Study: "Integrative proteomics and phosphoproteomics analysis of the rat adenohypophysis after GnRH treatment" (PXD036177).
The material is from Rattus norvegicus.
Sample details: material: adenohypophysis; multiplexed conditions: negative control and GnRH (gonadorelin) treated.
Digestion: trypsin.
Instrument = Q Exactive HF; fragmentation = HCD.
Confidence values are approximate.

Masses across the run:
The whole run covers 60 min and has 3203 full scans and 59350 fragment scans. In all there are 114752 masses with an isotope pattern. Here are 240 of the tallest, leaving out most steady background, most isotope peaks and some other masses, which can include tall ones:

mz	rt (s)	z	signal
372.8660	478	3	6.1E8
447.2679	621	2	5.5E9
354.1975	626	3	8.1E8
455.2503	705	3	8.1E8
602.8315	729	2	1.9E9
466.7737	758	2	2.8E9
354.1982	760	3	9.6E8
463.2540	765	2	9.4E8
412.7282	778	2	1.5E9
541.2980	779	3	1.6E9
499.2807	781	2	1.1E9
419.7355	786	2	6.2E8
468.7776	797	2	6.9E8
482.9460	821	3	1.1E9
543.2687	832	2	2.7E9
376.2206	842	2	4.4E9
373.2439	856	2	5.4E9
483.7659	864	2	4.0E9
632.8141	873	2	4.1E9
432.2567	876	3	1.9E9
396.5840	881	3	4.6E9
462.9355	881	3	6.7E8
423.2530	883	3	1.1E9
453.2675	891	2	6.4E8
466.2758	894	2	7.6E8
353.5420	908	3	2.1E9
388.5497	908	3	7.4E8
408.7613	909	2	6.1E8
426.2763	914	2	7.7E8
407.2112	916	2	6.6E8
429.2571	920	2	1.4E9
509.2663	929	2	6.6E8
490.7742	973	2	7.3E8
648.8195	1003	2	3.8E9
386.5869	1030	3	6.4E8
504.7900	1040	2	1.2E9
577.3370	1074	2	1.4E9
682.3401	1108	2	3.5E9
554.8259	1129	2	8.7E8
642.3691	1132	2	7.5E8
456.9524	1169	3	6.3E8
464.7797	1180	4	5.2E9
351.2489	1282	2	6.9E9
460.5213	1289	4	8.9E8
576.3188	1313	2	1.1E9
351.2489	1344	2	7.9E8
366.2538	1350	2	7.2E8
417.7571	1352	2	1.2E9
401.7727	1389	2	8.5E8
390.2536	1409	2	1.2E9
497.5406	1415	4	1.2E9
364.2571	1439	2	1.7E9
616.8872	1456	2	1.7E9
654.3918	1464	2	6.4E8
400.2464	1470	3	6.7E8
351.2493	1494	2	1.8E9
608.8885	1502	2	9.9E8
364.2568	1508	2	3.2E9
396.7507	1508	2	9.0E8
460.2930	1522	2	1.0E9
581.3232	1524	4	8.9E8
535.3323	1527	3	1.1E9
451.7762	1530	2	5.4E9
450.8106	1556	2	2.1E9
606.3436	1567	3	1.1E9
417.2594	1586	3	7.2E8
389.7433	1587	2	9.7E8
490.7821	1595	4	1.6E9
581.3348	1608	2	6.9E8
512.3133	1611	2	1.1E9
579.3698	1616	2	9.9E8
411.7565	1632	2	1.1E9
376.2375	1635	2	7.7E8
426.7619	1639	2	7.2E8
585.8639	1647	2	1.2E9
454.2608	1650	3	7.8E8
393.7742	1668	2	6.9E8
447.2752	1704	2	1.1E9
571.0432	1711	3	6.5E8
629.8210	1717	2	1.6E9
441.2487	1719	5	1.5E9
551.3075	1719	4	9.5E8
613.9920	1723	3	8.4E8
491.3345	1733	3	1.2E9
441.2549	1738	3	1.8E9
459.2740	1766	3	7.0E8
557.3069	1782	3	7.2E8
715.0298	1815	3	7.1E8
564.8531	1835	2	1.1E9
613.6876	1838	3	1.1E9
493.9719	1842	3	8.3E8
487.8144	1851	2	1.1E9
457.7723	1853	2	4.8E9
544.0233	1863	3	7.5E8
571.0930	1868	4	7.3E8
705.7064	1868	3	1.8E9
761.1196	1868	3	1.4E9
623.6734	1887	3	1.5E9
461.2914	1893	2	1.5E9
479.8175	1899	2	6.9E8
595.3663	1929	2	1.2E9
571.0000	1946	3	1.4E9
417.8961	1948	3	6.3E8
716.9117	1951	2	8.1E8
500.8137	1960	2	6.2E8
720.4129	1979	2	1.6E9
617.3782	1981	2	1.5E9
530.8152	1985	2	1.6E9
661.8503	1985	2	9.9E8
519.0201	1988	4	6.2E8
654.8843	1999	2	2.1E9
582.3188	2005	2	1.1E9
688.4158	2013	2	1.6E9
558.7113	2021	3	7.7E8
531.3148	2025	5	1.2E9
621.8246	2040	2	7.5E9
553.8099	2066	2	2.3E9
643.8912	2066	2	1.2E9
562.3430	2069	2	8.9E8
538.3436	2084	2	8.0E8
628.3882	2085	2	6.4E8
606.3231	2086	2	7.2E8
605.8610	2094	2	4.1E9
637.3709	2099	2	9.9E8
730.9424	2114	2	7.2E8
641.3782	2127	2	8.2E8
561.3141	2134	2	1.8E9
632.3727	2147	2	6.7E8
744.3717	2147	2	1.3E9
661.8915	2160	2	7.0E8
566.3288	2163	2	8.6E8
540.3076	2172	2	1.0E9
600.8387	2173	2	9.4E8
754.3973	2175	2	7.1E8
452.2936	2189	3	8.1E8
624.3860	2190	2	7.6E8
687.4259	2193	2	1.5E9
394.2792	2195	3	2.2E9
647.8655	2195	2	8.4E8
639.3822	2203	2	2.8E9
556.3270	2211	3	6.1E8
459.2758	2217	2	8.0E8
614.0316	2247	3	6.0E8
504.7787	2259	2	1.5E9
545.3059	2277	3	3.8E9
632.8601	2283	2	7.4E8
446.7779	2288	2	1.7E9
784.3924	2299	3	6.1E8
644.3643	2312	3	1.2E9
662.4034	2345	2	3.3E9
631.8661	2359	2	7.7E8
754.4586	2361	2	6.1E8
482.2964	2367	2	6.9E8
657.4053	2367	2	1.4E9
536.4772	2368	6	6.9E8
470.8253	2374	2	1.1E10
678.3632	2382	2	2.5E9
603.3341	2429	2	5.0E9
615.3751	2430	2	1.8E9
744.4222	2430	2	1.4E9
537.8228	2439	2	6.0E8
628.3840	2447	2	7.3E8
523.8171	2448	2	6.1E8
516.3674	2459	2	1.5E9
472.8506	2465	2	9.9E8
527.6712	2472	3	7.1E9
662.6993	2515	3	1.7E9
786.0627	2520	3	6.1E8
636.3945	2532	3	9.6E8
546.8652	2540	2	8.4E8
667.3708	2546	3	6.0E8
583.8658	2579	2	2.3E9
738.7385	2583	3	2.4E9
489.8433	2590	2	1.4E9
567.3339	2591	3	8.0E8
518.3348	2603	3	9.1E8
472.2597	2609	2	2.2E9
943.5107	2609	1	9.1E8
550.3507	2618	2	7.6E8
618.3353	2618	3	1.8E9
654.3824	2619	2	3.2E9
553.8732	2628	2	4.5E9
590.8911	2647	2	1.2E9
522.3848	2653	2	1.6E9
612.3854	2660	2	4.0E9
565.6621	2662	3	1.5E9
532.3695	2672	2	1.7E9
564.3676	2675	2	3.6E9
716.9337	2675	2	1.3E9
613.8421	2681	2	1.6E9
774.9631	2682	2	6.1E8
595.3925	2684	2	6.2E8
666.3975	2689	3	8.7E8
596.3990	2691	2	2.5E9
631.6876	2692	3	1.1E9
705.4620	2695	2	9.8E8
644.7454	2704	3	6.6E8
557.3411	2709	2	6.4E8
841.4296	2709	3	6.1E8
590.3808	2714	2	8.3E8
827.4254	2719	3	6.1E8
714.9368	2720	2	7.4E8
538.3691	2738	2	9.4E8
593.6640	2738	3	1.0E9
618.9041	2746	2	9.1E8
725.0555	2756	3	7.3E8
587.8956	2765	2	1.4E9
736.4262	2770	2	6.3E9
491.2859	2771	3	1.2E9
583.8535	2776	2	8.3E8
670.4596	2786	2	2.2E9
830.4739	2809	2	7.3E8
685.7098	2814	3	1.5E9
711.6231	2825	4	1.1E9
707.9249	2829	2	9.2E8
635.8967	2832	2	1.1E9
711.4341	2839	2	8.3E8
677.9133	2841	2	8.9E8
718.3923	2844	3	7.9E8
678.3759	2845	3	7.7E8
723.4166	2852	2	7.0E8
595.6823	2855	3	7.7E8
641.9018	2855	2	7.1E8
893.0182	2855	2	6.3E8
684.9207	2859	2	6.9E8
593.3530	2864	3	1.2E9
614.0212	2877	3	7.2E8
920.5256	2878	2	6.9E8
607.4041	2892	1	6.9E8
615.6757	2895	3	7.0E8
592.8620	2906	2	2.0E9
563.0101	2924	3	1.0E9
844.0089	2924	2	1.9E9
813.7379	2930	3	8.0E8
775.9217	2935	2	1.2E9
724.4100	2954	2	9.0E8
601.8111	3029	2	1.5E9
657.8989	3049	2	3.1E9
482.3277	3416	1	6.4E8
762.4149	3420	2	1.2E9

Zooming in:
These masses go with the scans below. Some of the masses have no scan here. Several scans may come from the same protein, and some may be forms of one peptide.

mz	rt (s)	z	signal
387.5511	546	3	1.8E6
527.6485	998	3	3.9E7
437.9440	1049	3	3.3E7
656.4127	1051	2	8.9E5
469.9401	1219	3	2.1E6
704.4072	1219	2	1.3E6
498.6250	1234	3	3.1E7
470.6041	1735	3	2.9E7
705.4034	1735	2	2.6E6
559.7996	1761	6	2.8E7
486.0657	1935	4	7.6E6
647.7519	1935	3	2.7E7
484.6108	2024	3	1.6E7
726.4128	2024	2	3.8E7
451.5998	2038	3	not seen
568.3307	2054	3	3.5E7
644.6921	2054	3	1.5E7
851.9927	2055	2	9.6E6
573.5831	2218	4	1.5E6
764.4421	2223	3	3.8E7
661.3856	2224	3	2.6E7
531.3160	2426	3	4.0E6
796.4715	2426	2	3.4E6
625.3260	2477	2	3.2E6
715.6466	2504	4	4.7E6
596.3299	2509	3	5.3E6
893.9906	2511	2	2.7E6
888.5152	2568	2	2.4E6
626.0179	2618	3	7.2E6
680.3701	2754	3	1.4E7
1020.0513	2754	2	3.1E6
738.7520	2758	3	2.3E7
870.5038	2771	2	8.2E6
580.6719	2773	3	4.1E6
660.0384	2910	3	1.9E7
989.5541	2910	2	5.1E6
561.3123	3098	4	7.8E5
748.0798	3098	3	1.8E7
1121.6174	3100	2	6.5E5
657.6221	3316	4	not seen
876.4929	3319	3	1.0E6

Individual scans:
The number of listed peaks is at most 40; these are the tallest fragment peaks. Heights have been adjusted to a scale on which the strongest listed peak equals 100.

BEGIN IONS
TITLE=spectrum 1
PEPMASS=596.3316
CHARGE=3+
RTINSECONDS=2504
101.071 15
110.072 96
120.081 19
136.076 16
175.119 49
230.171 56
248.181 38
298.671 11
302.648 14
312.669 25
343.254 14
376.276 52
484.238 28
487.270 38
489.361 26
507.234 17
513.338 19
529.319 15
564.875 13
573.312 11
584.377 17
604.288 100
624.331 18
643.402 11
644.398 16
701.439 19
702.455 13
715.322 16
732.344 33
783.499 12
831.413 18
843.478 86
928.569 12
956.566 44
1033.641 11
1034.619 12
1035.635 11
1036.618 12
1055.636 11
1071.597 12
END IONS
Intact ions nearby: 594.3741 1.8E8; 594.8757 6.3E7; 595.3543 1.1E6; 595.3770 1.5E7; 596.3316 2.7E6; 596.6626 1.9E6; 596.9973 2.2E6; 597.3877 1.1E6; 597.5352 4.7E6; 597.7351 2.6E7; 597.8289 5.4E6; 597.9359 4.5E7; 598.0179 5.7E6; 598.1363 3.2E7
Top candidate: (+229.16)-LLESGGGLVQPGGSMR - strong
Source protein: RCG21092 (rCG_21092, A6KDI1)
Explained peaks:
* 604.288 = y6
* 843.478 = b7
* 230.171 = tag ion
* 175.119 = y1
* 956.566 = b8
* 732.344 = y7
* 831.413 = y8
* 507.234 = y5
* 715.322 = y7-NH3
* 101.071 = imm Q
* 302.648 = y6++
* 343.254 = b1
* 928.569 = a8
* 1055.636 = b9

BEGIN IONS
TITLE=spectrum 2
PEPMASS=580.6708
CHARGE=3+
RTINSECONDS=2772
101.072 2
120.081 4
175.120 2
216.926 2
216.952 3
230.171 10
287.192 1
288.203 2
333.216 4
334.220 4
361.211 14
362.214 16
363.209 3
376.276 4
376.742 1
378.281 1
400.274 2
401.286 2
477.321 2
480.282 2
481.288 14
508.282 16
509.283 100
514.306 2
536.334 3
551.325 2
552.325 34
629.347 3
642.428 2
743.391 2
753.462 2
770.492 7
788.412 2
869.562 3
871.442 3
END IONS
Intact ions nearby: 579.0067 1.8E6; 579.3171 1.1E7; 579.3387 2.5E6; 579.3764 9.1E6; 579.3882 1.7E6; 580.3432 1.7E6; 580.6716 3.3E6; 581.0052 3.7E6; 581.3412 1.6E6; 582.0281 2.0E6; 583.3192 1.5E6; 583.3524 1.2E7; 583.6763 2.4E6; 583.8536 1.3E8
Top candidate: (+229.16)-GLNDNQVQQLLLR - strong
Source protein: ARFGEF family member 3 (Arfgef3, A0A8I5ZMK5)
Explained peaks:
* 230.171 = tag ion
* 770.492 = y6
* 629.347 = b4
* 871.442 = b6
* 869.562 = y7
* 642.428 = y5
* 175.120 = y1
* 400.274 = b2
* 743.391 = b5
* 753.462 = y6-NH3
* 101.072 = imm Q
* 288.203 = y2
* 401.286 = y3
* 287.192 = b1

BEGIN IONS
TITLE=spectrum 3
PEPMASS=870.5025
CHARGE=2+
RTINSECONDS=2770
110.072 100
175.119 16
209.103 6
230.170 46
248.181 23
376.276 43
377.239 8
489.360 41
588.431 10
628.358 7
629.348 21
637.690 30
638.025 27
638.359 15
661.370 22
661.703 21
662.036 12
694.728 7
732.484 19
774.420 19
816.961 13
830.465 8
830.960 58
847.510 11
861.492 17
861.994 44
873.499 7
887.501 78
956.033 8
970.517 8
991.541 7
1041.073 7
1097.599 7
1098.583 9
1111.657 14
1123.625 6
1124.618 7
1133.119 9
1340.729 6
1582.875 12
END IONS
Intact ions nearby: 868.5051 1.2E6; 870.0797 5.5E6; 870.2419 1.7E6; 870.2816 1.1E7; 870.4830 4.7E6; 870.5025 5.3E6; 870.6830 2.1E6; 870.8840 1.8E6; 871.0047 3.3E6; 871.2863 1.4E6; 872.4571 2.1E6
Top candidate: (+229.16)-GLNDNQVQQLLLR - strong
Source protein: ARFGEF family member 3 (Arfgef3, A0A8I5ZMK5)
Explained peaks:
* 230.170 = tag ion
* 861.994 = prec-NH3++
* 629.348 = b4
* 861.492 = prec-H2O++
* 175.119 = y1
* 1111.657 = y9
* 1098.583 = b8
* 970.517 = b7
* 377.239 = y6-NH3++
* 1340.729 = y11

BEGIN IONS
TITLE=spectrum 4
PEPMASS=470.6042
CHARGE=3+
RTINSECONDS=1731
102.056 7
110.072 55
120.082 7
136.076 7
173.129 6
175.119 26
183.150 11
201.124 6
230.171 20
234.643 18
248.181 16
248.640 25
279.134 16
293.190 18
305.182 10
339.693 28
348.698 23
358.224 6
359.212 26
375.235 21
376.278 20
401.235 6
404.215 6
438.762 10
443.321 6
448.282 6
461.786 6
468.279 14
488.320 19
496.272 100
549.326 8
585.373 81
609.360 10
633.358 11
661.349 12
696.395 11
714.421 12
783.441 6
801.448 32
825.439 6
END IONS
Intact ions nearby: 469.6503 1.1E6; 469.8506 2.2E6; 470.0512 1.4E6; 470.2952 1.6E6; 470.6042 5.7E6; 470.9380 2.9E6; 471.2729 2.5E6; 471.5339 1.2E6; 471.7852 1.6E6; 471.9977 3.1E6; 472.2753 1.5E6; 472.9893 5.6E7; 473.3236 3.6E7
Top candidate: (+229.16)-EHLSEPLSLR - very strong
Source protein: ARFGEF family member 3 (Arfgef3, A0A8I5ZMK5)
Explained peaks:
* 496.272 = b2
* 585.373 = y5
* 110.072 = imm H
* 801.448 = y7
* 339.693 = b4-H2O++
* 359.212 = b1
* 175.119 = y1
* 248.640 = b2++
* 348.698 = b4++
* 375.235 = y3
* 230.171 = tag ion
* 488.320 = y4
* 293.190 = y5++
* 468.279 = a2
* 714.421 = y6
* 696.395 = b4
* 609.360 = b3
* 305.182 = b3++
* 102.056 = imm E
* 825.439 = b5
* 783.441 = y7-H2O
* 201.124 = int LS
* 173.129 = int LS-CO
* 404.215 = b5-H2O++

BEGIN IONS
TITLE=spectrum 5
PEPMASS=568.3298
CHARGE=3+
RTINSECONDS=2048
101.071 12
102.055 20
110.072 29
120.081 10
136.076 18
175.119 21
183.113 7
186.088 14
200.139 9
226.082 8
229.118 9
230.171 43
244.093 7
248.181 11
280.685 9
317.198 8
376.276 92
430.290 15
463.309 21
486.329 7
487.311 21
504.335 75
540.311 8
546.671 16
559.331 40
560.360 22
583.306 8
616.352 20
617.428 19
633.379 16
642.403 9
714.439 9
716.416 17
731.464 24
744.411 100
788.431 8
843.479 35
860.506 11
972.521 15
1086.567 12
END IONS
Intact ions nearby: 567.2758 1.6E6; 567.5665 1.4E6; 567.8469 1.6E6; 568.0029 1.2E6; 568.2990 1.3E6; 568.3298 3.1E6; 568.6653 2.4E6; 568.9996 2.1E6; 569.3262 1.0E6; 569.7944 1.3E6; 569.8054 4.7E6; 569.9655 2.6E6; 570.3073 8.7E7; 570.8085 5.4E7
Top candidate: (+229.16)-SLEGQVENLQK(+229.16) - very strong
Source protein: Nucleoprotein TPR (Tpr, F1MA98)
Explained peaks:
* 744.411 = b5
* 376.276 = y1
* 504.335 = y2
* 230.171 = tag ion
* 559.331 = b3
* 843.479 = b6
* 731.464 = y4
* 487.311 = y2-NH3
* 102.055 = imm E
* 616.352 = b4
* 716.416 = a5
* 972.521 = b7
* 430.290 = b2
* 186.088 = int GQ
* 101.071 = imm Q
* 1086.567 = b8
* 860.506 = y5
* 229.118 = int VE
* 714.439 = y4-NH3
* 226.082 = int EN-H2O
* 244.093 = int EN
* 486.329 = y2-H2O

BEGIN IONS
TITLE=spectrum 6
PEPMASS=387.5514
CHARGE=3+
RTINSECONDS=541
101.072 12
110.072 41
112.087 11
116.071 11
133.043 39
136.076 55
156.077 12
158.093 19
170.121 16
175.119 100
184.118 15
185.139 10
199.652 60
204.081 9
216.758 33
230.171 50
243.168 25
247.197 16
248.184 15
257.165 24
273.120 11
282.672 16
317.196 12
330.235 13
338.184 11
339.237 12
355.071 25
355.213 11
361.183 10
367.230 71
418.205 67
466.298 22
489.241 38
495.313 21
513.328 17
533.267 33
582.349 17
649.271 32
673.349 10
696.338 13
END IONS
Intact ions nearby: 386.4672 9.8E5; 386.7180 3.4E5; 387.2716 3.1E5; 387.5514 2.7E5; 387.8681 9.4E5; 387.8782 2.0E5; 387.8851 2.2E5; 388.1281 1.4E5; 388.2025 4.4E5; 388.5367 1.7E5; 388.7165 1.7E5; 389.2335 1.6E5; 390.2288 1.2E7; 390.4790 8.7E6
Top candidate: unassigned

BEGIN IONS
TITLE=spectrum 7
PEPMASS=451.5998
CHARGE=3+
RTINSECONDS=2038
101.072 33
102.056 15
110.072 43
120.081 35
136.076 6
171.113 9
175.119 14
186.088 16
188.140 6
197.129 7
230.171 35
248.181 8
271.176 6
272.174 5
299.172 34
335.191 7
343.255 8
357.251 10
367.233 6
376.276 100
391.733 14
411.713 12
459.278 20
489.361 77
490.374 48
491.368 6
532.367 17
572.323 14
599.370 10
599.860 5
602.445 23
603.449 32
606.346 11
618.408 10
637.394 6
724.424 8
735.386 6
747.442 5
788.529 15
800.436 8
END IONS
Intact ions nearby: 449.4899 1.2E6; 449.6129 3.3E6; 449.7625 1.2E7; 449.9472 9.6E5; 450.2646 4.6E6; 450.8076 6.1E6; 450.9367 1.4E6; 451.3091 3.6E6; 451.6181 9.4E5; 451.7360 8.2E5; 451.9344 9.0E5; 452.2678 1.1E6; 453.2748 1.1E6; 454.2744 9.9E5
Top candidate: (+229.16)-TQFEELK(+229.16) - very strong
Source protein: Nucleoprotein TPR (Tpr, F1MA98)
Explained peaks:
* 376.276 = y1
* 489.361 = y2
* 120.081 = imm F
* 230.171 = tag ion
* 101.072 = imm Q
* 459.278 = b2
* 102.056 = imm E
* 606.346 = b3
* 618.408 = y3
* 735.386 = b4
* 747.442 = y4

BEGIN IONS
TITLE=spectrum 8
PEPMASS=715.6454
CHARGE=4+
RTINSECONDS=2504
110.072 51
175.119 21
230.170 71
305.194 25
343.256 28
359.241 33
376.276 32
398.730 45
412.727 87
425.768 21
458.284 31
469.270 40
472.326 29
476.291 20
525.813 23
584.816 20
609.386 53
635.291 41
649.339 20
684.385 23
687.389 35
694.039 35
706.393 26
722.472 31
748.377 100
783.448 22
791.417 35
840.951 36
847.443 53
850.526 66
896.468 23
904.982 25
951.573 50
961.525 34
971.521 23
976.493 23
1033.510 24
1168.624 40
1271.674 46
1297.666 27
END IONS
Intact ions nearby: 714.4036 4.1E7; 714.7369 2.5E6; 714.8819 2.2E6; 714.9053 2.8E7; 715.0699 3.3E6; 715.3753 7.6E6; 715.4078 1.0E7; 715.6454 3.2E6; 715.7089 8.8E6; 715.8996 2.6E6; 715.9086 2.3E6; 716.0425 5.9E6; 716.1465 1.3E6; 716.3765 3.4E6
Top candidate: (+229.16)-TIQDHLLQVEESK(+229.16)DQMEK(+229.16) as its M+1 isotope - strong
Source protein: Nucleoprotein TPR (Tpr, F1MA98)
Explained peaks:
* 412.727 = b5++
* 230.170 = tag ion
* 110.072 = imm H
* 1168.624 = b16-H2O++
* 469.270 = b6++
* 840.951 = y10++
* 791.417 = y9++
* 687.389 = b4
* 961.525 = y12++
* 376.276 = y1
* 904.982 = y11++
* 896.468 = y11-NH3++
* 525.813 = b7++

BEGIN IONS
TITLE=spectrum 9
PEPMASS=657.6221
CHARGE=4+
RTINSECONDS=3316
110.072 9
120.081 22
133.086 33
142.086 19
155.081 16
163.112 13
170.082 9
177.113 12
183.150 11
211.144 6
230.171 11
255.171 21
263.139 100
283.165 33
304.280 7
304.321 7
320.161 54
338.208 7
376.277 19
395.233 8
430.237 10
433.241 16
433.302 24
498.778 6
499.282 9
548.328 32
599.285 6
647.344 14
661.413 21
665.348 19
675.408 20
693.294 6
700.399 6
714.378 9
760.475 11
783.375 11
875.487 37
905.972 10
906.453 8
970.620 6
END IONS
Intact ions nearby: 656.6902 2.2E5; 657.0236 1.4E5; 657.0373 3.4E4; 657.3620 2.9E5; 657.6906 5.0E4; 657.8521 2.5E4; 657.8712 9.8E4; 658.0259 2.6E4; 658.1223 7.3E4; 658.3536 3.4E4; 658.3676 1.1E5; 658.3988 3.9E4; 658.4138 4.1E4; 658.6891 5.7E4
Top candidate: (+229.16)-NFSSPLPSPAGMLEPLVLDGK(+229.16) - strong
Source protein: Mitogen-activated protein kinase kinase kinase kinase (Map4k2, A6HZG5)
Explained peaks:
* 875.487 = b6
* 548.328 = y3
* 433.302 = y2
* 120.081 = imm F
* 661.413 = y4
* 376.277 = y1
* 665.348 = b4
* 647.344 = b4-H2O
* 230.171 = tag ion
* 760.475 = y5
* 395.233 = int SPLP
* 599.285 = int PAGMLE
* 970.620 = y7

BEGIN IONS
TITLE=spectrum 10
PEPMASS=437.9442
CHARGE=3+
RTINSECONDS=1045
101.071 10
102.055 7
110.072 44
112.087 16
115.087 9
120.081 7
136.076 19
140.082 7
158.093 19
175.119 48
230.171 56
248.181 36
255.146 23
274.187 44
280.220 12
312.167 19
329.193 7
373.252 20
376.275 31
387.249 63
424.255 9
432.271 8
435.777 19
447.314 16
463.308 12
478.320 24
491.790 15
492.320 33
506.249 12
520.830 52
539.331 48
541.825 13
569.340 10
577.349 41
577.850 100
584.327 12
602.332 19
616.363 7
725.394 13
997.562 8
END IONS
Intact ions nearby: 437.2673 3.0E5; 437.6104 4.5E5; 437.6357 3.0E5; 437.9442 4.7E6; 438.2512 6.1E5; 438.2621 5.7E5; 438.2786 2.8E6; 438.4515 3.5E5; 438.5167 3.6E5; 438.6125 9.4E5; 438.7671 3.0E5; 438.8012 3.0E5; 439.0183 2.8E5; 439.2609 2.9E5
Top candidate: (+229.16)-K(+229.16)GEPLGPR - very strong
Source protein: ARFGEF family member 3 (Arfgef3, A0A8I5ZMK5)
Explained peaks:
* 387.249 = b3++
* 230.171 = tag ion
* 520.830 = b6++
* 175.119 = y1
* 539.331 = y5
* 492.320 = b5++
* 255.146 = y2-NH3
* 312.167 = y3-NH3
* 435.777 = b4++
* 158.093 = y1-NH3
* 112.087 = imm R-NH3
* 725.394 = y7
* 432.271 = prec-NH3+++
* 329.193 = y3
* 102.055 = imm E

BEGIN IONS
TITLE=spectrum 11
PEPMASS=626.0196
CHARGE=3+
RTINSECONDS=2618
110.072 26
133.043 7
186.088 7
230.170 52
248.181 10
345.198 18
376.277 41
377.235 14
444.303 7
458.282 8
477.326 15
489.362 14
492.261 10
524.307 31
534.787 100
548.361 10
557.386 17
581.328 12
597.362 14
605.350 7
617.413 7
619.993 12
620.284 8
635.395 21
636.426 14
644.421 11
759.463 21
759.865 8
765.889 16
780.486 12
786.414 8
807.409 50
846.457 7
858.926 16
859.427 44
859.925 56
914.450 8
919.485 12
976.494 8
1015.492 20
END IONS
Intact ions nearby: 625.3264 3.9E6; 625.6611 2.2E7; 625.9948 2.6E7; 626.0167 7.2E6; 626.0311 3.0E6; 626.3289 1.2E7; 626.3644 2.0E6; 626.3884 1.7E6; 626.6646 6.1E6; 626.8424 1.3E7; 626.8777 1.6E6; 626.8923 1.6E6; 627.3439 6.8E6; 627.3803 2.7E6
Top candidate: (+229.16)-ELENANDLLSATK(+229.16) - very strong
Source protein: Nucleoprotein TPR (Tpr, F1MA98)
Explained peaks:
* 230.170 = tag ion
* 376.277 = y1
* 635.395 = y4
* 1015.492 = b7
* 477.326 = y2
* 548.361 = y3
* 786.414 = b5
* 444.303 = a2

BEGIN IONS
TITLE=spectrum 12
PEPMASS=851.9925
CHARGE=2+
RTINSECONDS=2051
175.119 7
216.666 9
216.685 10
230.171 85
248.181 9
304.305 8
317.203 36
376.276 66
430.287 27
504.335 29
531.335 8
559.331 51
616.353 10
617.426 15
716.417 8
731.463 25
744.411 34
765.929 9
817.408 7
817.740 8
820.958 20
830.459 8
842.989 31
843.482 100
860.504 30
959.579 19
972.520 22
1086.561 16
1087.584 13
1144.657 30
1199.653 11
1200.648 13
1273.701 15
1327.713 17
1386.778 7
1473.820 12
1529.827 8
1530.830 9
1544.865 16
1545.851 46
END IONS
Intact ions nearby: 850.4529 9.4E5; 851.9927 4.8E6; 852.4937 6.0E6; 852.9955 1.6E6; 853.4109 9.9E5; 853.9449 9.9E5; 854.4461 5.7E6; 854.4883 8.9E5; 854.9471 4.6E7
The same neutral mass as scan 5, at another charge and at about the same time. The peaks in common include scan 5's b5, b6, b7, b8, y1, y2, y4 and y5.
Top candidate: (+229.16)-SLEGQVENLQK(+229.16) - very strong
Source protein: Nucleoprotein TPR (Tpr, F1MA98)
Explained peaks:
* 843.482 = b6
* 230.171 = tag ion
* 376.276 = y1
* 559.331 = b3
* 317.203 = b1
* 744.411 = b5
* 842.989 = prec-H2O++
* 1144.657 = y8
* 860.504 = y5
* 504.335 = y2
* 430.287 = b2
* 731.463 = y4
* 972.520 = b7
* 959.579 = y6
* 1327.713 = b10
* 1086.561 = b8
* 617.426 = y3
* 1273.701 = y9
* 1200.648 = b9 M+1
* 1199.653 = b9
* 616.353 = b4
* 531.335 = a3
* 716.417 = a5
* 1386.778 = y10

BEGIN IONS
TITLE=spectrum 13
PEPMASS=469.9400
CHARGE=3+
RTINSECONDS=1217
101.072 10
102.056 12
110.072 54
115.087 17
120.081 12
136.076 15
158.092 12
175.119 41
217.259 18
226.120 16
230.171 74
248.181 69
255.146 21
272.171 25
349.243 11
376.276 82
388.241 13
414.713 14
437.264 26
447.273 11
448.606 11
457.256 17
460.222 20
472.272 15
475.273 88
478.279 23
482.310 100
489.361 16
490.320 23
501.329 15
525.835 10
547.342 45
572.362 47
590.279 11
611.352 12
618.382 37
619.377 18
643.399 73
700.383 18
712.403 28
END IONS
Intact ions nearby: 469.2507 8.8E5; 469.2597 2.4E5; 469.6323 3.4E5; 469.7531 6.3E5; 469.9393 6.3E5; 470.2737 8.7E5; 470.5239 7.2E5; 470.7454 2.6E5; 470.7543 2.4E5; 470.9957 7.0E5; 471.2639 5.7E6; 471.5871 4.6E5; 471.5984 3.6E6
Top candidate: (+229.16)-VTAAAM(+15.99)AGNK(+229.16) - very strong
Source protein: Nucleoprotein TPR (Tpr, F1MA98)
Explained peaks:
* 376.276 = y1
* 230.171 = tag ion
* 643.399 = b5
* 572.362 = b4
* 547.342 = y3
* 618.382 = y4
* 490.320 = y2
* 501.329 = b3
* 448.606 = prec-CH4SO+++

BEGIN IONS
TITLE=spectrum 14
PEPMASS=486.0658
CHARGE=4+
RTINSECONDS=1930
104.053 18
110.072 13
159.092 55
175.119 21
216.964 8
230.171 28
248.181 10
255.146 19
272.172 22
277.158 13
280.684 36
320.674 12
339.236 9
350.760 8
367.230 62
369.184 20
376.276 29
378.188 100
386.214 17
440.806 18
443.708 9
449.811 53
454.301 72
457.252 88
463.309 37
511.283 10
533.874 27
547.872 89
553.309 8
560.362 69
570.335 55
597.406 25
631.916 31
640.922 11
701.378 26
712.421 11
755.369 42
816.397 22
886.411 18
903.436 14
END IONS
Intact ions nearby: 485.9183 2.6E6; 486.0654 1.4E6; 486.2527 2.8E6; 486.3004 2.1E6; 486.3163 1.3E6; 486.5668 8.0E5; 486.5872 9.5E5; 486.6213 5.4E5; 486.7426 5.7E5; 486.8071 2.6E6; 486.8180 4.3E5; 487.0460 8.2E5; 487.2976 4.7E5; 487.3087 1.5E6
Top candidate: (+229.16)-IK(+229.16)PTPVVSTPSK(+229.16) - very strong
Source protein: Nucleoprotein TPR (Tpr, F1MA98)
Explained peaks:
* 547.872 = b6++
* 560.362 = y3
* 449.811 = b4++
* 463.309 = y2
* 280.684 = y3++
* 631.916 = b8-H2O++
* 376.276 = y1
* 230.171 = tag ion
* 597.406 = b7++
* 272.172 = y3-NH3++
* 440.806 = b4-H2O++
* 640.922 = b8++
* 350.760 = b2++

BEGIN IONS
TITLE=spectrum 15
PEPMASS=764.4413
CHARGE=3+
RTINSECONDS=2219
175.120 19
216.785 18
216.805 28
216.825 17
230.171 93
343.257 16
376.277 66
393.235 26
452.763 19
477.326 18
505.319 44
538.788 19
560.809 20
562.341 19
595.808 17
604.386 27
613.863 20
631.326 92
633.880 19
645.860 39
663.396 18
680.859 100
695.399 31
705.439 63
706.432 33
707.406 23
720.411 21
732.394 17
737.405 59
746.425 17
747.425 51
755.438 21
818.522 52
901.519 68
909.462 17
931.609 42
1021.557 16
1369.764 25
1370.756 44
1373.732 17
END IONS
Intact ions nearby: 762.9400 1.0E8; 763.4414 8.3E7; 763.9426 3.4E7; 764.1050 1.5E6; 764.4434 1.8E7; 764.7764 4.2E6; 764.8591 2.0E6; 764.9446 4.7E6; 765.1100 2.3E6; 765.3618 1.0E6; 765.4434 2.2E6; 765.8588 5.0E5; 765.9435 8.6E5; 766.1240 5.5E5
Top candidate: (+229.16)-K(+229.16)SDDGDNAVIITVEK(+229.16) - very strong
Source protein: Syntaxin-2 (Stx2, P50279)
Explained peaks:
* 680.859 = b9++
* 230.171 = tag ion
* 631.326 = b8++
* 376.277 = y1
* 705.439 = y4
* 737.405 = b10++
* 818.522 = y5
* 505.319 = y2
* 931.609 = y6
* 604.386 = y3
* 538.788 = b6++
* 452.763 = b4++
* 595.808 = b7++

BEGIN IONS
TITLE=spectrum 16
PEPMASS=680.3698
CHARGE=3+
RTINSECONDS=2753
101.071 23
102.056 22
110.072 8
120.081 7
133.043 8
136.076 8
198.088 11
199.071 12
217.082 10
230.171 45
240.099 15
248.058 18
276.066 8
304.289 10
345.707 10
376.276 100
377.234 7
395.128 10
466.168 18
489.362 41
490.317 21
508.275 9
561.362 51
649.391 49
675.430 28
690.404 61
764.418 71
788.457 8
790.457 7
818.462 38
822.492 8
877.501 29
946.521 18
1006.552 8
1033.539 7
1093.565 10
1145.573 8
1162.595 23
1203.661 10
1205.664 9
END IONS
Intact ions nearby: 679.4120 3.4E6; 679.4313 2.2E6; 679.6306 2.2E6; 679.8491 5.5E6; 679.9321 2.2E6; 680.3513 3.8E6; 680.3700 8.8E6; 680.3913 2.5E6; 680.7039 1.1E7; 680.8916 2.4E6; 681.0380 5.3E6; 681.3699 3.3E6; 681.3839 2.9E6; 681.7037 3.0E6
Top candidate: (+229.16)-FLAEQQSEIDC(+57.02)LK(+229.16) - very strong
Source protein: Nucleoprotein TPR (Tpr, F1MA98)
Explained peaks:
* 376.276 = y1
* 764.418 = y4
* 690.404 = b4
* 561.362 = b3
* 649.391 = y3
* 230.171 = tag ion
* 489.362 = y2
* 818.462 = b5
* 877.501 = y5
* 101.071 = imm Q
* 1162.595 = b8
* 102.056 = imm E
* 946.521 = b6
* 199.071 = int SE-H2O
* 217.082 = int SE
* 1006.552 = y6
* 133.043 = imm C(cam)
* 276.066 = int DC(+57.02)
* 1145.573 = b8-NH3
* 120.081 = imm F

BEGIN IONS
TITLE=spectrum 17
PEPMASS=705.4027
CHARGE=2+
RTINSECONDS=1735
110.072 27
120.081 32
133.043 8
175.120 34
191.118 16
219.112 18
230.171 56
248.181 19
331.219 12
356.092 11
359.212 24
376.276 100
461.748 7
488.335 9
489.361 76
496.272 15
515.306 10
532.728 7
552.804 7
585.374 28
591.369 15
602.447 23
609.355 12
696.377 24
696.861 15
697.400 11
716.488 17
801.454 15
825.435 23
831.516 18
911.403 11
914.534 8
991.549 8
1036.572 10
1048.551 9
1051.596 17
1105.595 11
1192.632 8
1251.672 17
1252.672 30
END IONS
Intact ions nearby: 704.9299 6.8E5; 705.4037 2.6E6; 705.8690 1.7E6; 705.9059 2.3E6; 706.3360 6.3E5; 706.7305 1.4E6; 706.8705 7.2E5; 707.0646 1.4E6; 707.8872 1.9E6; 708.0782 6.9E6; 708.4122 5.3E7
The same neutral mass as scan 4, at another charge and at about the same time. Recurring here: scan 4's b1, b2, b3, b5, y1, y5 and y7.
Top candidate: (+229.16)-EHLSEPLSLR - very strong
Source protein: ARFGEF family member 3 (Arfgef3, A0A8I5ZMK5)
Explained peaks:
* 230.171 = tag ion
* 175.120 = y1
* 585.374 = y5
* 110.072 = imm H
* 359.212 = b1
* 825.435 = b5
* 1051.596 = y9
* 801.454 = y7
* 496.272 = b2
* 609.355 = b3
* 331.219 = a1
* 697.400 = y6-NH3
* 914.534 = y8
* 461.748 = b6++
* 552.804 = b8-H2O++

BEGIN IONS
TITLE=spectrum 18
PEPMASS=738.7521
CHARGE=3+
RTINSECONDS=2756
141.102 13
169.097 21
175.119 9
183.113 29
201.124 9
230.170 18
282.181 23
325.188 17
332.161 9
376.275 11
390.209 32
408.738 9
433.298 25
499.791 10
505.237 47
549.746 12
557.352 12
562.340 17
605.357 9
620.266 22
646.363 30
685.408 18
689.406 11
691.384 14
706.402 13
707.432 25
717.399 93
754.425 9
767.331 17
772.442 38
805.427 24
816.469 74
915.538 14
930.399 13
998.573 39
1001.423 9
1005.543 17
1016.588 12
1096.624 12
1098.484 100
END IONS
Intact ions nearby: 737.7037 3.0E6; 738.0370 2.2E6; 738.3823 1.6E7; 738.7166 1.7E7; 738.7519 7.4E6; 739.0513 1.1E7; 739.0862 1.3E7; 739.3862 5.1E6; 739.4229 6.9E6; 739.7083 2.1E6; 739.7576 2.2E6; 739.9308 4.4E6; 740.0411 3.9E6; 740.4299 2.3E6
Top candidate: (+229.16)-EVVQSPLNISLNEEGK(+229.16) - very strong
Source protein: Nucleoprotein TPR (Tpr, F1MA98)
Explained peaks:
* 772.442 = b5
* 433.298 = y2
* 805.427 = y5
* 685.408 = b4
* 230.170 = tag ion
* 1005.543 = y7
* 325.188 = int PLN
* 562.340 = y3
* 691.384 = y4
* 557.352 = b3
* 1096.624 = b8
* 376.275 = y1
* 754.425 = b5-H2O

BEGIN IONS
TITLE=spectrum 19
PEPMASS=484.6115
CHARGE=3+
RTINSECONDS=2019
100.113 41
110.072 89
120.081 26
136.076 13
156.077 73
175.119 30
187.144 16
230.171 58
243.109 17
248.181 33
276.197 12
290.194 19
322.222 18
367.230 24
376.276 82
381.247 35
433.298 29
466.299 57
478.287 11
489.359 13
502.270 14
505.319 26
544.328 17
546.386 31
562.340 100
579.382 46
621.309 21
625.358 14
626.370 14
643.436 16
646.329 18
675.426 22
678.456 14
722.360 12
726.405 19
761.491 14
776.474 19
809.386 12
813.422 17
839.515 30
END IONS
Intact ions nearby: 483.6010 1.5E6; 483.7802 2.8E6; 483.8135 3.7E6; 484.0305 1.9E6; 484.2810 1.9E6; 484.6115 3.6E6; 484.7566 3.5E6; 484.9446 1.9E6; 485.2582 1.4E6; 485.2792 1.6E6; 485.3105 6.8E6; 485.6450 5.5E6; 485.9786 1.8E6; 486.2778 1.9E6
Top candidate: (+229.16)-EFDTSPGLK(+229.16) - very strong
Source protein: ARFGEF family member 3 (Arfgef3, A0A8I5ZMK5)
Explained peaks:
* 376.276 = y1
* 230.171 = tag ion
* 546.386 = y3
* 120.081 = imm F
* 621.309 = b3
* 322.222 = y4++
* 643.436 = y4
* 489.359 = y2
* 809.386 = b5
* 722.360 = b4
* 478.287 = a2
Further peaks fit a co-eluting peptide: (+229.16)-HVLVTLGEK(+229.16), 3+, precursor 485.31. Ions: b2 466.299, y2 505.319, y3 562.340, b3 579.382, y4 675.426, b4 678.456, y5 776.474

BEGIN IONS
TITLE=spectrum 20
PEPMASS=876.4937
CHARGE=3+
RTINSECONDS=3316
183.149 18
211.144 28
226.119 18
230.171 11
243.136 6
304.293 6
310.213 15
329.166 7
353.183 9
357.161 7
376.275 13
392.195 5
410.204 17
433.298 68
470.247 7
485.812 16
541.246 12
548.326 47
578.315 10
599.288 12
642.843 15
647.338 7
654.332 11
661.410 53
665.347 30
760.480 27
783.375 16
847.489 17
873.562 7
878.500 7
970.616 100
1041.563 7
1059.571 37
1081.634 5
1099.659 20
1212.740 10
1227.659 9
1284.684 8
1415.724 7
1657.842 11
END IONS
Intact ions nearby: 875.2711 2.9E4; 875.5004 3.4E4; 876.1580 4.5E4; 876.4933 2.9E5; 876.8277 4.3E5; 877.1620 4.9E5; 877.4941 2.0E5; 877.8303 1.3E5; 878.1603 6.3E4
The same neutral mass as scan 9, at another charge and at about the same time. The peaks in common include scan 9's b4, y1, y2, y3, y4, y5 and y7.
Top candidate: (+229.16)-NFSSPLPSPAGMLEPLVLDGK(+229.16) - very strong
Source protein: Mitogen-activated protein kinase kinase kinase kinase (Map4k2, A6HZG5)
Explained peaks:
* 970.616 = y7
* 433.298 = y2
* 661.410 = y4
* 548.326 = y3
* 1059.571 = b8
* 665.347 = b4
* 211.144 = int PL
* 760.480 = y5
* 1099.659 = y8
* 183.149 = int PL-CO
* 226.119 = int PAG
* 410.204 = int PSPAG
* 485.812 = y7++
* 310.213 = int PLV
* 376.275 = y1
* 541.246 = int PSPAGM
* 599.288 = int PAGMLE
* 1657.842 = b14
* 230.171 = tag ion
* 578.315 = b3
* 1212.740 = y9
* 353.183 = int PSPA
* 1227.659 = b10
* 1284.684 = b11
* 873.562 = y6
* 647.338 = b4-H2O
* 1041.563 = b8-H2O
* 357.161 = int PAGM
* 1415.724 = b12
* 470.247 = int PAGML
* 243.136 = int LE

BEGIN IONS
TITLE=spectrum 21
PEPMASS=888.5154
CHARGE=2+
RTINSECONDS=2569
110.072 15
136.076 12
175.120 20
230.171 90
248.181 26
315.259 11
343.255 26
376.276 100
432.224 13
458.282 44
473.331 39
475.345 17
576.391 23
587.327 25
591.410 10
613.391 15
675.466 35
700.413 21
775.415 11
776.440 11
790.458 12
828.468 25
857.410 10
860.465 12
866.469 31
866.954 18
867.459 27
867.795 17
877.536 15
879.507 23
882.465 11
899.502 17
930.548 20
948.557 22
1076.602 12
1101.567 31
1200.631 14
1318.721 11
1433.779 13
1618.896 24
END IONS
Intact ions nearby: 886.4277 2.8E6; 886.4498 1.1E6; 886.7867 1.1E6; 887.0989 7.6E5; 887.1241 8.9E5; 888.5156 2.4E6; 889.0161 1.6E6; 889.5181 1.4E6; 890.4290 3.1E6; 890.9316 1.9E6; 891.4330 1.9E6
Top candidate: (+229.16)-LDELQASDVTVK(+229.16) - very strong
Source protein: Nucleoprotein TPR (Tpr, F1MA98)
Explained peaks:
* 376.276 = y1
* 230.171 = tag ion
* 458.282 = b2
* 675.466 = y4
* 1101.567 = b8
* 343.255 = b1
* 828.468 = b5
* 587.327 = b3
* 879.507 = prec-H2O++
* 576.391 = y3
* 948.557 = y7
* 700.413 = b4
* 930.548 = y7-H2O
* 475.345 = y2
* 899.502 = b6
* 877.536 = y6
* 1200.631 = b9
* 1433.779 = y11
* 1076.602 = y8
* 882.465 = b6-NH3
* 315.259 = a1
* 1318.721 = y10

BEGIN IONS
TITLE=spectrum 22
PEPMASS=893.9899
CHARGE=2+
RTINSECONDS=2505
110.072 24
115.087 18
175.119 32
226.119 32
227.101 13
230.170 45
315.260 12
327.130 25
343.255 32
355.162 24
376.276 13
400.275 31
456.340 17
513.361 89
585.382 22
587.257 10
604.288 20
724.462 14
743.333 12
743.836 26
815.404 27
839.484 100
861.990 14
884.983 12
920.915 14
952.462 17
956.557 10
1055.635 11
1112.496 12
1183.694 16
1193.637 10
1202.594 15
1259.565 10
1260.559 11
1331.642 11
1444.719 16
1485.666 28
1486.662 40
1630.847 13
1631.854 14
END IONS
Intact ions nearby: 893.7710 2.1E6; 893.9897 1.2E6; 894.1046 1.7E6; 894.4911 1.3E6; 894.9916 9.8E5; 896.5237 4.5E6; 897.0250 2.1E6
Same neutral mass as scan 1, in a different charge state and at about the same time. Shared peaks include scan 1's b1, b8, b9, y1 and y6.
Top candidate: (+229.16)-LLESGGGLVQPGGSMR - strong
Source protein: RCG21092 (rCG_21092, A6KDI1)
Explained peaks:
* 230.170 = tag ion
* 175.119 = y1
* 343.255 = b1
* 585.382 = b3
* 604.288 = y6
* 456.340 = b2
* 1444.719 = y15
* 1183.694 = b10
* 1202.594 = y13
* 315.260 = a1
* 884.983 = prec-H2O++
* 1055.635 = b9
* 1331.642 = y14
* 587.257 = y6-NH3
* 956.557 = b8

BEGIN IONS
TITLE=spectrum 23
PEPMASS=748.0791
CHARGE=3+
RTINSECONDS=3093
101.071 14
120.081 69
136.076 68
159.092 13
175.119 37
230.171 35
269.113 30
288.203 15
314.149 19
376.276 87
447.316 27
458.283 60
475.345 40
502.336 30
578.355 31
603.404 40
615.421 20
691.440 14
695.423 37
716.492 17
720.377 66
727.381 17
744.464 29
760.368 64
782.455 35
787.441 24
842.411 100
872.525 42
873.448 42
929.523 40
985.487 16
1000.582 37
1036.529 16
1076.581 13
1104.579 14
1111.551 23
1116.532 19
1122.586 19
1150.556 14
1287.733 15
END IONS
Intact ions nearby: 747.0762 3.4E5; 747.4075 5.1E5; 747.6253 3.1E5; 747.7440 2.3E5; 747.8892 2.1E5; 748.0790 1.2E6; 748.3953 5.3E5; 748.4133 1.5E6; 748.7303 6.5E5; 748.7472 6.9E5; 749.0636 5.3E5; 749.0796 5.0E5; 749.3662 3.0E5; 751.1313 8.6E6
Top candidate: (+229.16)-LDPGDDISSLQQEITILR - very strong
Source protein: Mitogen-activated protein kinase kinase kinase kinase (Map4k2, A6HZG5)
Explained peaks:
* 842.411 = b6
* 458.283 = b2
* 872.525 = y7
* 175.119 = y1
* 1000.582 = y8
* 230.171 = tag ion
* 502.336 = y4
* 744.464 = y6
* 1111.551 = b9-H2O
* 615.421 = y5
* 727.381 = b5
* 288.203 = y2
* 1287.733 = y11
* 101.071 = imm Q

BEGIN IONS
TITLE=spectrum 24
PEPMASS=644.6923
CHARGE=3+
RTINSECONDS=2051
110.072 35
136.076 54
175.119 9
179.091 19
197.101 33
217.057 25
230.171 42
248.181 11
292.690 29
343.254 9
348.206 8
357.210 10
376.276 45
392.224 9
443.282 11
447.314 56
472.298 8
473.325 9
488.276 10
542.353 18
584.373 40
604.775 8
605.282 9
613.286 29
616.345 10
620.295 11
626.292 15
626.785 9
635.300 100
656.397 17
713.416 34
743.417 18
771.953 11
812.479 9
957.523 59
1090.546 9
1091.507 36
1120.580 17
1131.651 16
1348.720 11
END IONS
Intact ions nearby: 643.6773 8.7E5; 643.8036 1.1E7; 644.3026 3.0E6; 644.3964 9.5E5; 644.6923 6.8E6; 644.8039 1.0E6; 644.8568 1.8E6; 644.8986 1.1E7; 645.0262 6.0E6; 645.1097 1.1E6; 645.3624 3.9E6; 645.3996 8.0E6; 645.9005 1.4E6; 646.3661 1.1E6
Top candidate: (+229.16)-NVVNSVDYVEHAK(+229.16) - very strong
Source protein: Syntaxin-2 (Stx2, P50279)
Explained peaks:
* 957.523 = b7
* 447.314 = y2
* 136.076 = imm Y
* 376.276 = y1
* 230.171 = tag ion
* 584.373 = y3
* 110.072 = imm H
* 713.416 = y4
* 292.690 = y3++
* 542.353 = b3
* 743.417 = b5
* 656.397 = b4
* 1120.580 = b8
* 1348.720 = b10
* 443.282 = b2
* 488.276 = y6++
* 357.210 = y4++
* 812.479 = y5
* 348.206 = y4-H2O++

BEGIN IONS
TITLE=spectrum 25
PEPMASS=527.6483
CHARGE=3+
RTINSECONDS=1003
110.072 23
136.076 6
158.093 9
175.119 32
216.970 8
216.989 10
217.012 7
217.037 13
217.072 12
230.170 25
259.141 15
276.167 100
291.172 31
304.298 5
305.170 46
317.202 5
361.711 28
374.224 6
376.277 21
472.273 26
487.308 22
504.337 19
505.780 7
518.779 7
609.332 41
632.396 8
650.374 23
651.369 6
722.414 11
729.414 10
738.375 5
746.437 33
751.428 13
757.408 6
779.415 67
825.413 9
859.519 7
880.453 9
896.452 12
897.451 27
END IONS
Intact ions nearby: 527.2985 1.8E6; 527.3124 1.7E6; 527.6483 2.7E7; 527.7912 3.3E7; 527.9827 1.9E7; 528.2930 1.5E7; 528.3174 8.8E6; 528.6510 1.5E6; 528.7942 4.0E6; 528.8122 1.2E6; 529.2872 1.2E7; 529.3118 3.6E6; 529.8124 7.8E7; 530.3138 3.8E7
Top candidate: (+229.16)-NQHLINQQK(+229.16) - very strong
Source protein: Nucleoprotein TPR (Tpr, F1MA98)
Explained peaks:
* 305.170 = b3++
* 609.332 = b3
* 746.437 = y4
* 361.711 = b4++
* 472.273 = b2
* 230.170 = tag ion
* 110.072 = imm H
* 487.308 = y2-NH3
* 376.277 = y1
* 504.337 = y2
* 722.414 = b4
* 729.414 = y4-NH3
* 632.396 = y3
* 859.519 = y5

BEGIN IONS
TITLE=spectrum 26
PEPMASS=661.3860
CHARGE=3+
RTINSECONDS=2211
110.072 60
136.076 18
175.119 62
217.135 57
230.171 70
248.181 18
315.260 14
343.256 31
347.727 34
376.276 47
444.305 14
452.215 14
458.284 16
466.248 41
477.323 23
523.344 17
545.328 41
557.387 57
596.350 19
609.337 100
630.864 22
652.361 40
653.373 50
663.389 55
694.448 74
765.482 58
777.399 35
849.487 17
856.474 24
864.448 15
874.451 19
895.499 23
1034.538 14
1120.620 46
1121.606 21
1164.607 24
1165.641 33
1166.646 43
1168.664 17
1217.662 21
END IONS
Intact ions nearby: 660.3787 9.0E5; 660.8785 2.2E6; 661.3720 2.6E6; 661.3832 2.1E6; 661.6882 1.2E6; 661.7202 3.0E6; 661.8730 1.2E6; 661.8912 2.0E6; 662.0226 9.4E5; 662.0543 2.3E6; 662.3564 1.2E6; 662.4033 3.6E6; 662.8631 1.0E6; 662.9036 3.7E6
Top candidate: (+229.16)-LTIHAPPQELGPPVQR - very strong
Source protein: Nucleoprotein TPR (Tpr, F1MA98)
Explained peaks:
* 609.337 = y11++
* 694.448 = b4
* 230.171 = tag ion
* 175.119 = y1
* 110.072 = imm H
* 765.482 = b5
* 557.387 = b3
* 653.373 = y6
* 1120.620 = y10
* 347.727 = b4++
* 343.256 = b1
* 895.499 = y8
* 1217.662 = y11
* 596.350 = y5
* 444.305 = b2
* 315.260 = a1
* 452.215 = int PPQE

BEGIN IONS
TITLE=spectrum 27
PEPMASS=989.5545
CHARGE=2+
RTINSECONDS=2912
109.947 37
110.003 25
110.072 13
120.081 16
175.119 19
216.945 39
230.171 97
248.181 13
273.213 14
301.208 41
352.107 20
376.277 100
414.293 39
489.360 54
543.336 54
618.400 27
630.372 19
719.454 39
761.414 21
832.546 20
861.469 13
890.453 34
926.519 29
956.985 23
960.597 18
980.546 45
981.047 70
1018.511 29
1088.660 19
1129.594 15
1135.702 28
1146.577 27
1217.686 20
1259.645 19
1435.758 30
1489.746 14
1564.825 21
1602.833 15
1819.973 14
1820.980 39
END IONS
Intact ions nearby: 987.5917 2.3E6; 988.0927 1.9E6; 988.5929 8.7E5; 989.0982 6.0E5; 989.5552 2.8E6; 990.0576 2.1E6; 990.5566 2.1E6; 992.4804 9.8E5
Top candidate: (+229.16)-AIESMEQQLTELK(+229.16) - very strong
Source protein: Nucleoprotein TPR (Tpr, F1MA98)
Explained peaks:
* 376.277 = y1
* 230.171 = tag ion
* 981.047 = prec-NH3++
* 489.360 = y2
* 543.336 = b3
* 980.546 = prec-H2O++
* 301.208 = b1
* 414.293 = b2
* 719.454 = y4
* 890.453 = b6
* 1435.758 = y10
* 1018.511 = b7
* 618.400 = y3
* 1146.577 = b8
* 1564.825 = y11
* 761.414 = b5
* 832.546 = y5
* 1217.686 = y8
* 630.372 = b4
* 1259.645 = b9
* 1088.660 = y7
* 960.597 = y6
* 1602.833 = b12
* 273.213 = a1
* 1489.746 = b11

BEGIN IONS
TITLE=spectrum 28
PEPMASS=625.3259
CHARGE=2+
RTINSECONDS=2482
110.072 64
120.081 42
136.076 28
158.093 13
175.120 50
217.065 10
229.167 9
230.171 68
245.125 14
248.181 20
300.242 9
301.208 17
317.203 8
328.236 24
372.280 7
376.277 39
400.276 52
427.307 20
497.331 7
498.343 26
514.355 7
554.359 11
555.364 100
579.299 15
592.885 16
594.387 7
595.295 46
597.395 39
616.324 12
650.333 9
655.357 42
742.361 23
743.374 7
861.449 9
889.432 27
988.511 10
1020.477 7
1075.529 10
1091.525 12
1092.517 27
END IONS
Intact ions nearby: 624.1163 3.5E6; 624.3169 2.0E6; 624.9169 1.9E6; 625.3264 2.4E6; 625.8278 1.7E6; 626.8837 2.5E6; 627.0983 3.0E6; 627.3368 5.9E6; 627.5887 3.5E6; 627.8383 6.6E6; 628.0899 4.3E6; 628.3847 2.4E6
Top candidate: (+229.16)-SYDFFVSR - very strong
Source protein: EFR3 homolog B (Efr3b, A0A8I5ZM57)
Explained peaks:
* 230.171 = tag ion
* 175.120 = y1
* 595.295 = b3
* 120.081 = imm F
* 655.357 = y5
* 136.076 = imm Y
* 889.432 = b5
* 742.361 = b4
* 245.125 = y2-NH3
* 158.093 = y1-NH3
* 616.324 = prec-H2O++
* 1075.529 = b7
* 317.203 = b1

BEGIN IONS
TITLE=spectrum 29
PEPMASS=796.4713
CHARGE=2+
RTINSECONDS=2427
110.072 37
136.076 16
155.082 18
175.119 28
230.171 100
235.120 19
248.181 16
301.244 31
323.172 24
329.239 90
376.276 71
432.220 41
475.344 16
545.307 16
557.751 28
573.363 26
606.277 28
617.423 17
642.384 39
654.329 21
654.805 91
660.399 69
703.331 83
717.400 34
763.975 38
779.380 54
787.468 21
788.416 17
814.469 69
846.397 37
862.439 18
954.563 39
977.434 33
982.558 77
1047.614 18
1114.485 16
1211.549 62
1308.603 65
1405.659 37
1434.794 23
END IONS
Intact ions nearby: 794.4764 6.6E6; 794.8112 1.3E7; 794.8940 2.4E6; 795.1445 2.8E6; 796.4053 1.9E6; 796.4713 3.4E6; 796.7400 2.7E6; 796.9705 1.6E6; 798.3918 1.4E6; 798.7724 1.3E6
Top candidate: (+229.16)-DTVTSELAAVK(+229.16) - strong
Source protein: Mitogen-activated protein kinase kinase kinase kinase (Map4k2, A6HZG5)
Explained peaks:
* 230.171 = tag ion
* 376.276 = y1
* 787.468 = prec-H2O++
* 1047.614 = y8
* 862.439 = b6
* 617.423 = y4
* 475.344 = y2
* 545.307 = b3
Further peaks fit a co-eluting peptide: (+229.16)-VPFSPGPAPPPHMGELDQER, 3+, precursor 796.41. Ions: y1 175.119, y3 432.220, b3 573.363, b6 814.469, y7 846.397, y8 977.434, b8 982.558, y10 1211.549, y11 1308.603, y12 1405.659

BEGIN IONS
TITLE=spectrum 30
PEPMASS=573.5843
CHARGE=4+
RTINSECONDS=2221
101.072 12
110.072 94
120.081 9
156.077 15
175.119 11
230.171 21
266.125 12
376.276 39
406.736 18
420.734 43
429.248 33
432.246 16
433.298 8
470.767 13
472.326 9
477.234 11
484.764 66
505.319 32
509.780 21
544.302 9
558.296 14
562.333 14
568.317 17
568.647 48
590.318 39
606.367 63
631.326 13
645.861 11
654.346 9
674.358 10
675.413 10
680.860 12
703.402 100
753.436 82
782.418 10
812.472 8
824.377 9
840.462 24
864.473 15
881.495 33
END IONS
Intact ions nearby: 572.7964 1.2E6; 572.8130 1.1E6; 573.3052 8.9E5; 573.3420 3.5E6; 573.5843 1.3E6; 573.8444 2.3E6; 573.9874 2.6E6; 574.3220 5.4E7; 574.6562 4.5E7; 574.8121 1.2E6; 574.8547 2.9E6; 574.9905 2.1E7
The same neutral mass as scan 15, at another charge and at about the same time. Recurring here: scan 15's b8++, b9++, y1 and y2.
Top candidate: (+229.16)-K(+229.16)SDDGDNAVIITVEK(+229.16) - strong
Source protein: Syntaxin-2 (Stx2, P50279)
Explained peaks:
* 376.276 = y1
* 505.319 = y2
* 230.171 = tag ion
* 631.326 = b8++
* 680.860 = b9++

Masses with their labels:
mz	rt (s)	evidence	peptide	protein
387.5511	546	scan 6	not assigned	-
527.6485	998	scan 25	(+229.16)-NQHLINQQK(+229.16)	Tpr
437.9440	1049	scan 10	(+229.16)-K(+229.16)GEPLGPR	Arfgef3
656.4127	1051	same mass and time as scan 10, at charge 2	(+229.16)-K(+229.16)GEPLGPR	Arfgef3
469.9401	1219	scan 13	(+229.16)-VTAAAM(+15.99)AGNK(+229.16)	Tpr
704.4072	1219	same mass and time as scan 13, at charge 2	(+229.16)-VTAAAM(+15.99)AGNK(+229.16)	Tpr
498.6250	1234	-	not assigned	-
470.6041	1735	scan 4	(+229.16)-EHLSEPLSLR	Arfgef3
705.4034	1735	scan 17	(+229.16)-EHLSEPLSLR	Arfgef3
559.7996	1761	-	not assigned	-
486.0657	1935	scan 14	(+229.16)-IK(+229.16)PTPVVSTPSK(+229.16)	Tpr
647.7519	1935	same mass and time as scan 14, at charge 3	(+229.16)-IK(+229.16)PTPVVSTPSK(+229.16)	Tpr
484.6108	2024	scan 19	(+229.16)-EFDTSPGLK(+229.16)	Arfgef3
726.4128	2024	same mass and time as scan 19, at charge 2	(+229.16)-EFDTSPGLK(+229.16)	Arfgef3
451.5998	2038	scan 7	(+229.16)-TQFEELK(+229.16)	Tpr
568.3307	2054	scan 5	(+229.16)-SLEGQVENLQK(+229.16)	Tpr
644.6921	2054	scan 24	(+229.16)-NVVNSVDYVEHAK(+229.16)	Stx2
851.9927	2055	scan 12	(+229.16)-SLEGQVENLQK(+229.16)	Tpr
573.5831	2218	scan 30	(+229.16)-K(+229.16)SDDGDNAVIITVEK(+229.16)	Stx2
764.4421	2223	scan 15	(+229.16)-K(+229.16)SDDGDNAVIITVEK(+229.16)	Stx2
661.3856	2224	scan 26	(+229.16)-LTIHAPPQELGPPVQR	Tpr
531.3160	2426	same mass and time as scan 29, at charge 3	(+229.16)-DTVTSELAAVK(+229.16)	Map4k2
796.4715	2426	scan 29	(+229.16)-DTVTSELAAVK(+229.16)	Map4k2
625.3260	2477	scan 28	(+229.16)-SYDFFVSR	Efr3b
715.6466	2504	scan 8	(+229.16)-TIQDHLLQVEESK(+229.16)DQMEK(+229.16) as its M+1 isotope	Tpr
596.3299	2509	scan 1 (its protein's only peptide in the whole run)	(+229.16)-LLESGGGLVQPGGSMR	RCG21092 (A6KDI1) (rests on one peptide)
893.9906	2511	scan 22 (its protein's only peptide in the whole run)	(+229.16)-LLESGGGLVQPGGSMR	RCG21092 (A6KDI1) (rests on one peptide)
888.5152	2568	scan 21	(+229.16)-LDELQASDVTVK(+229.16)	Tpr
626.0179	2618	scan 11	(+229.16)-ELENANDLLSATK(+229.16)	Tpr
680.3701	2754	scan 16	(+229.16)-FLAEQQSEIDC(+57.02)LK(+229.16)	Tpr
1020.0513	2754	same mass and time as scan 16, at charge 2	(+229.16)-FLAEQQSEIDC(+57.02)LK(+229.16)	Tpr
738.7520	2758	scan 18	(+229.16)-EVVQSPLNISLNEEGK(+229.16)	Tpr
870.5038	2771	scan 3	(+229.16)-GLNDNQVQQLLLR	Arfgef3
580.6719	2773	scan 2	(+229.16)-GLNDNQVQQLLLR	Arfgef3
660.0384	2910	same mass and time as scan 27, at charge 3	(+229.16)-AIESMEQQLTELK(+229.16)	Tpr
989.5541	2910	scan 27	(+229.16)-AIESMEQQLTELK(+229.16)	Tpr
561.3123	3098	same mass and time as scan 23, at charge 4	(+229.16)-LDPGDDISSLQQEITILR	Map4k2
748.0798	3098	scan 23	(+229.16)-LDPGDDISSLQQEITILR	Map4k2
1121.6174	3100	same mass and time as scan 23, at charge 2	(+229.16)-LDPGDDISSLQQEITILR	Map4k2
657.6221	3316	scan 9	(+229.16)-NFSSPLPSPAGMLEPLVLDGK(+229.16)	Map4k2
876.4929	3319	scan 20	(+229.16)-NFSSPLPSPAGMLEPLVLDGK(+229.16)	Map4k2

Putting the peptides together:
- Scans 2, 3, 4, 10, 17 and 19: 4 peptides of ARFGEF family member 3 (Arfgef3, A0A8I5ZMK5). These scans cover residues 445-457, 1779-1787, 1964-1973 and 2044-2051 of its 2171 residues.
- Scans 5, 7, 8, 11, 12, 13, 14, 16, 18, 21, 25, 26 and 27: 12 peptides of Nucleoprotein TPR (Tpr, F1MA98). These scans cover residues 28-40, 166-177, 323-340, 352-364, 1025-1037, 1176-1191, 1339-1347, 1443-1449, 1491-1501, 1668-1689 and 2082-2097 of its 2360 residues.
- Scans 9, 20, 23 and 29: 3 peptides of Mitogen-activated protein kinase kinase kinase kinase (Map4k2, A6HZG5). These scans cover residues 35-45, 49-66 and 640-660 of its 821 residues.
- Scans 15, 24 and 30: 2 peptides of Syntaxin-2 (Stx2, P50279). These scans cover residues 13-27 and 237-249 of its 290 residues.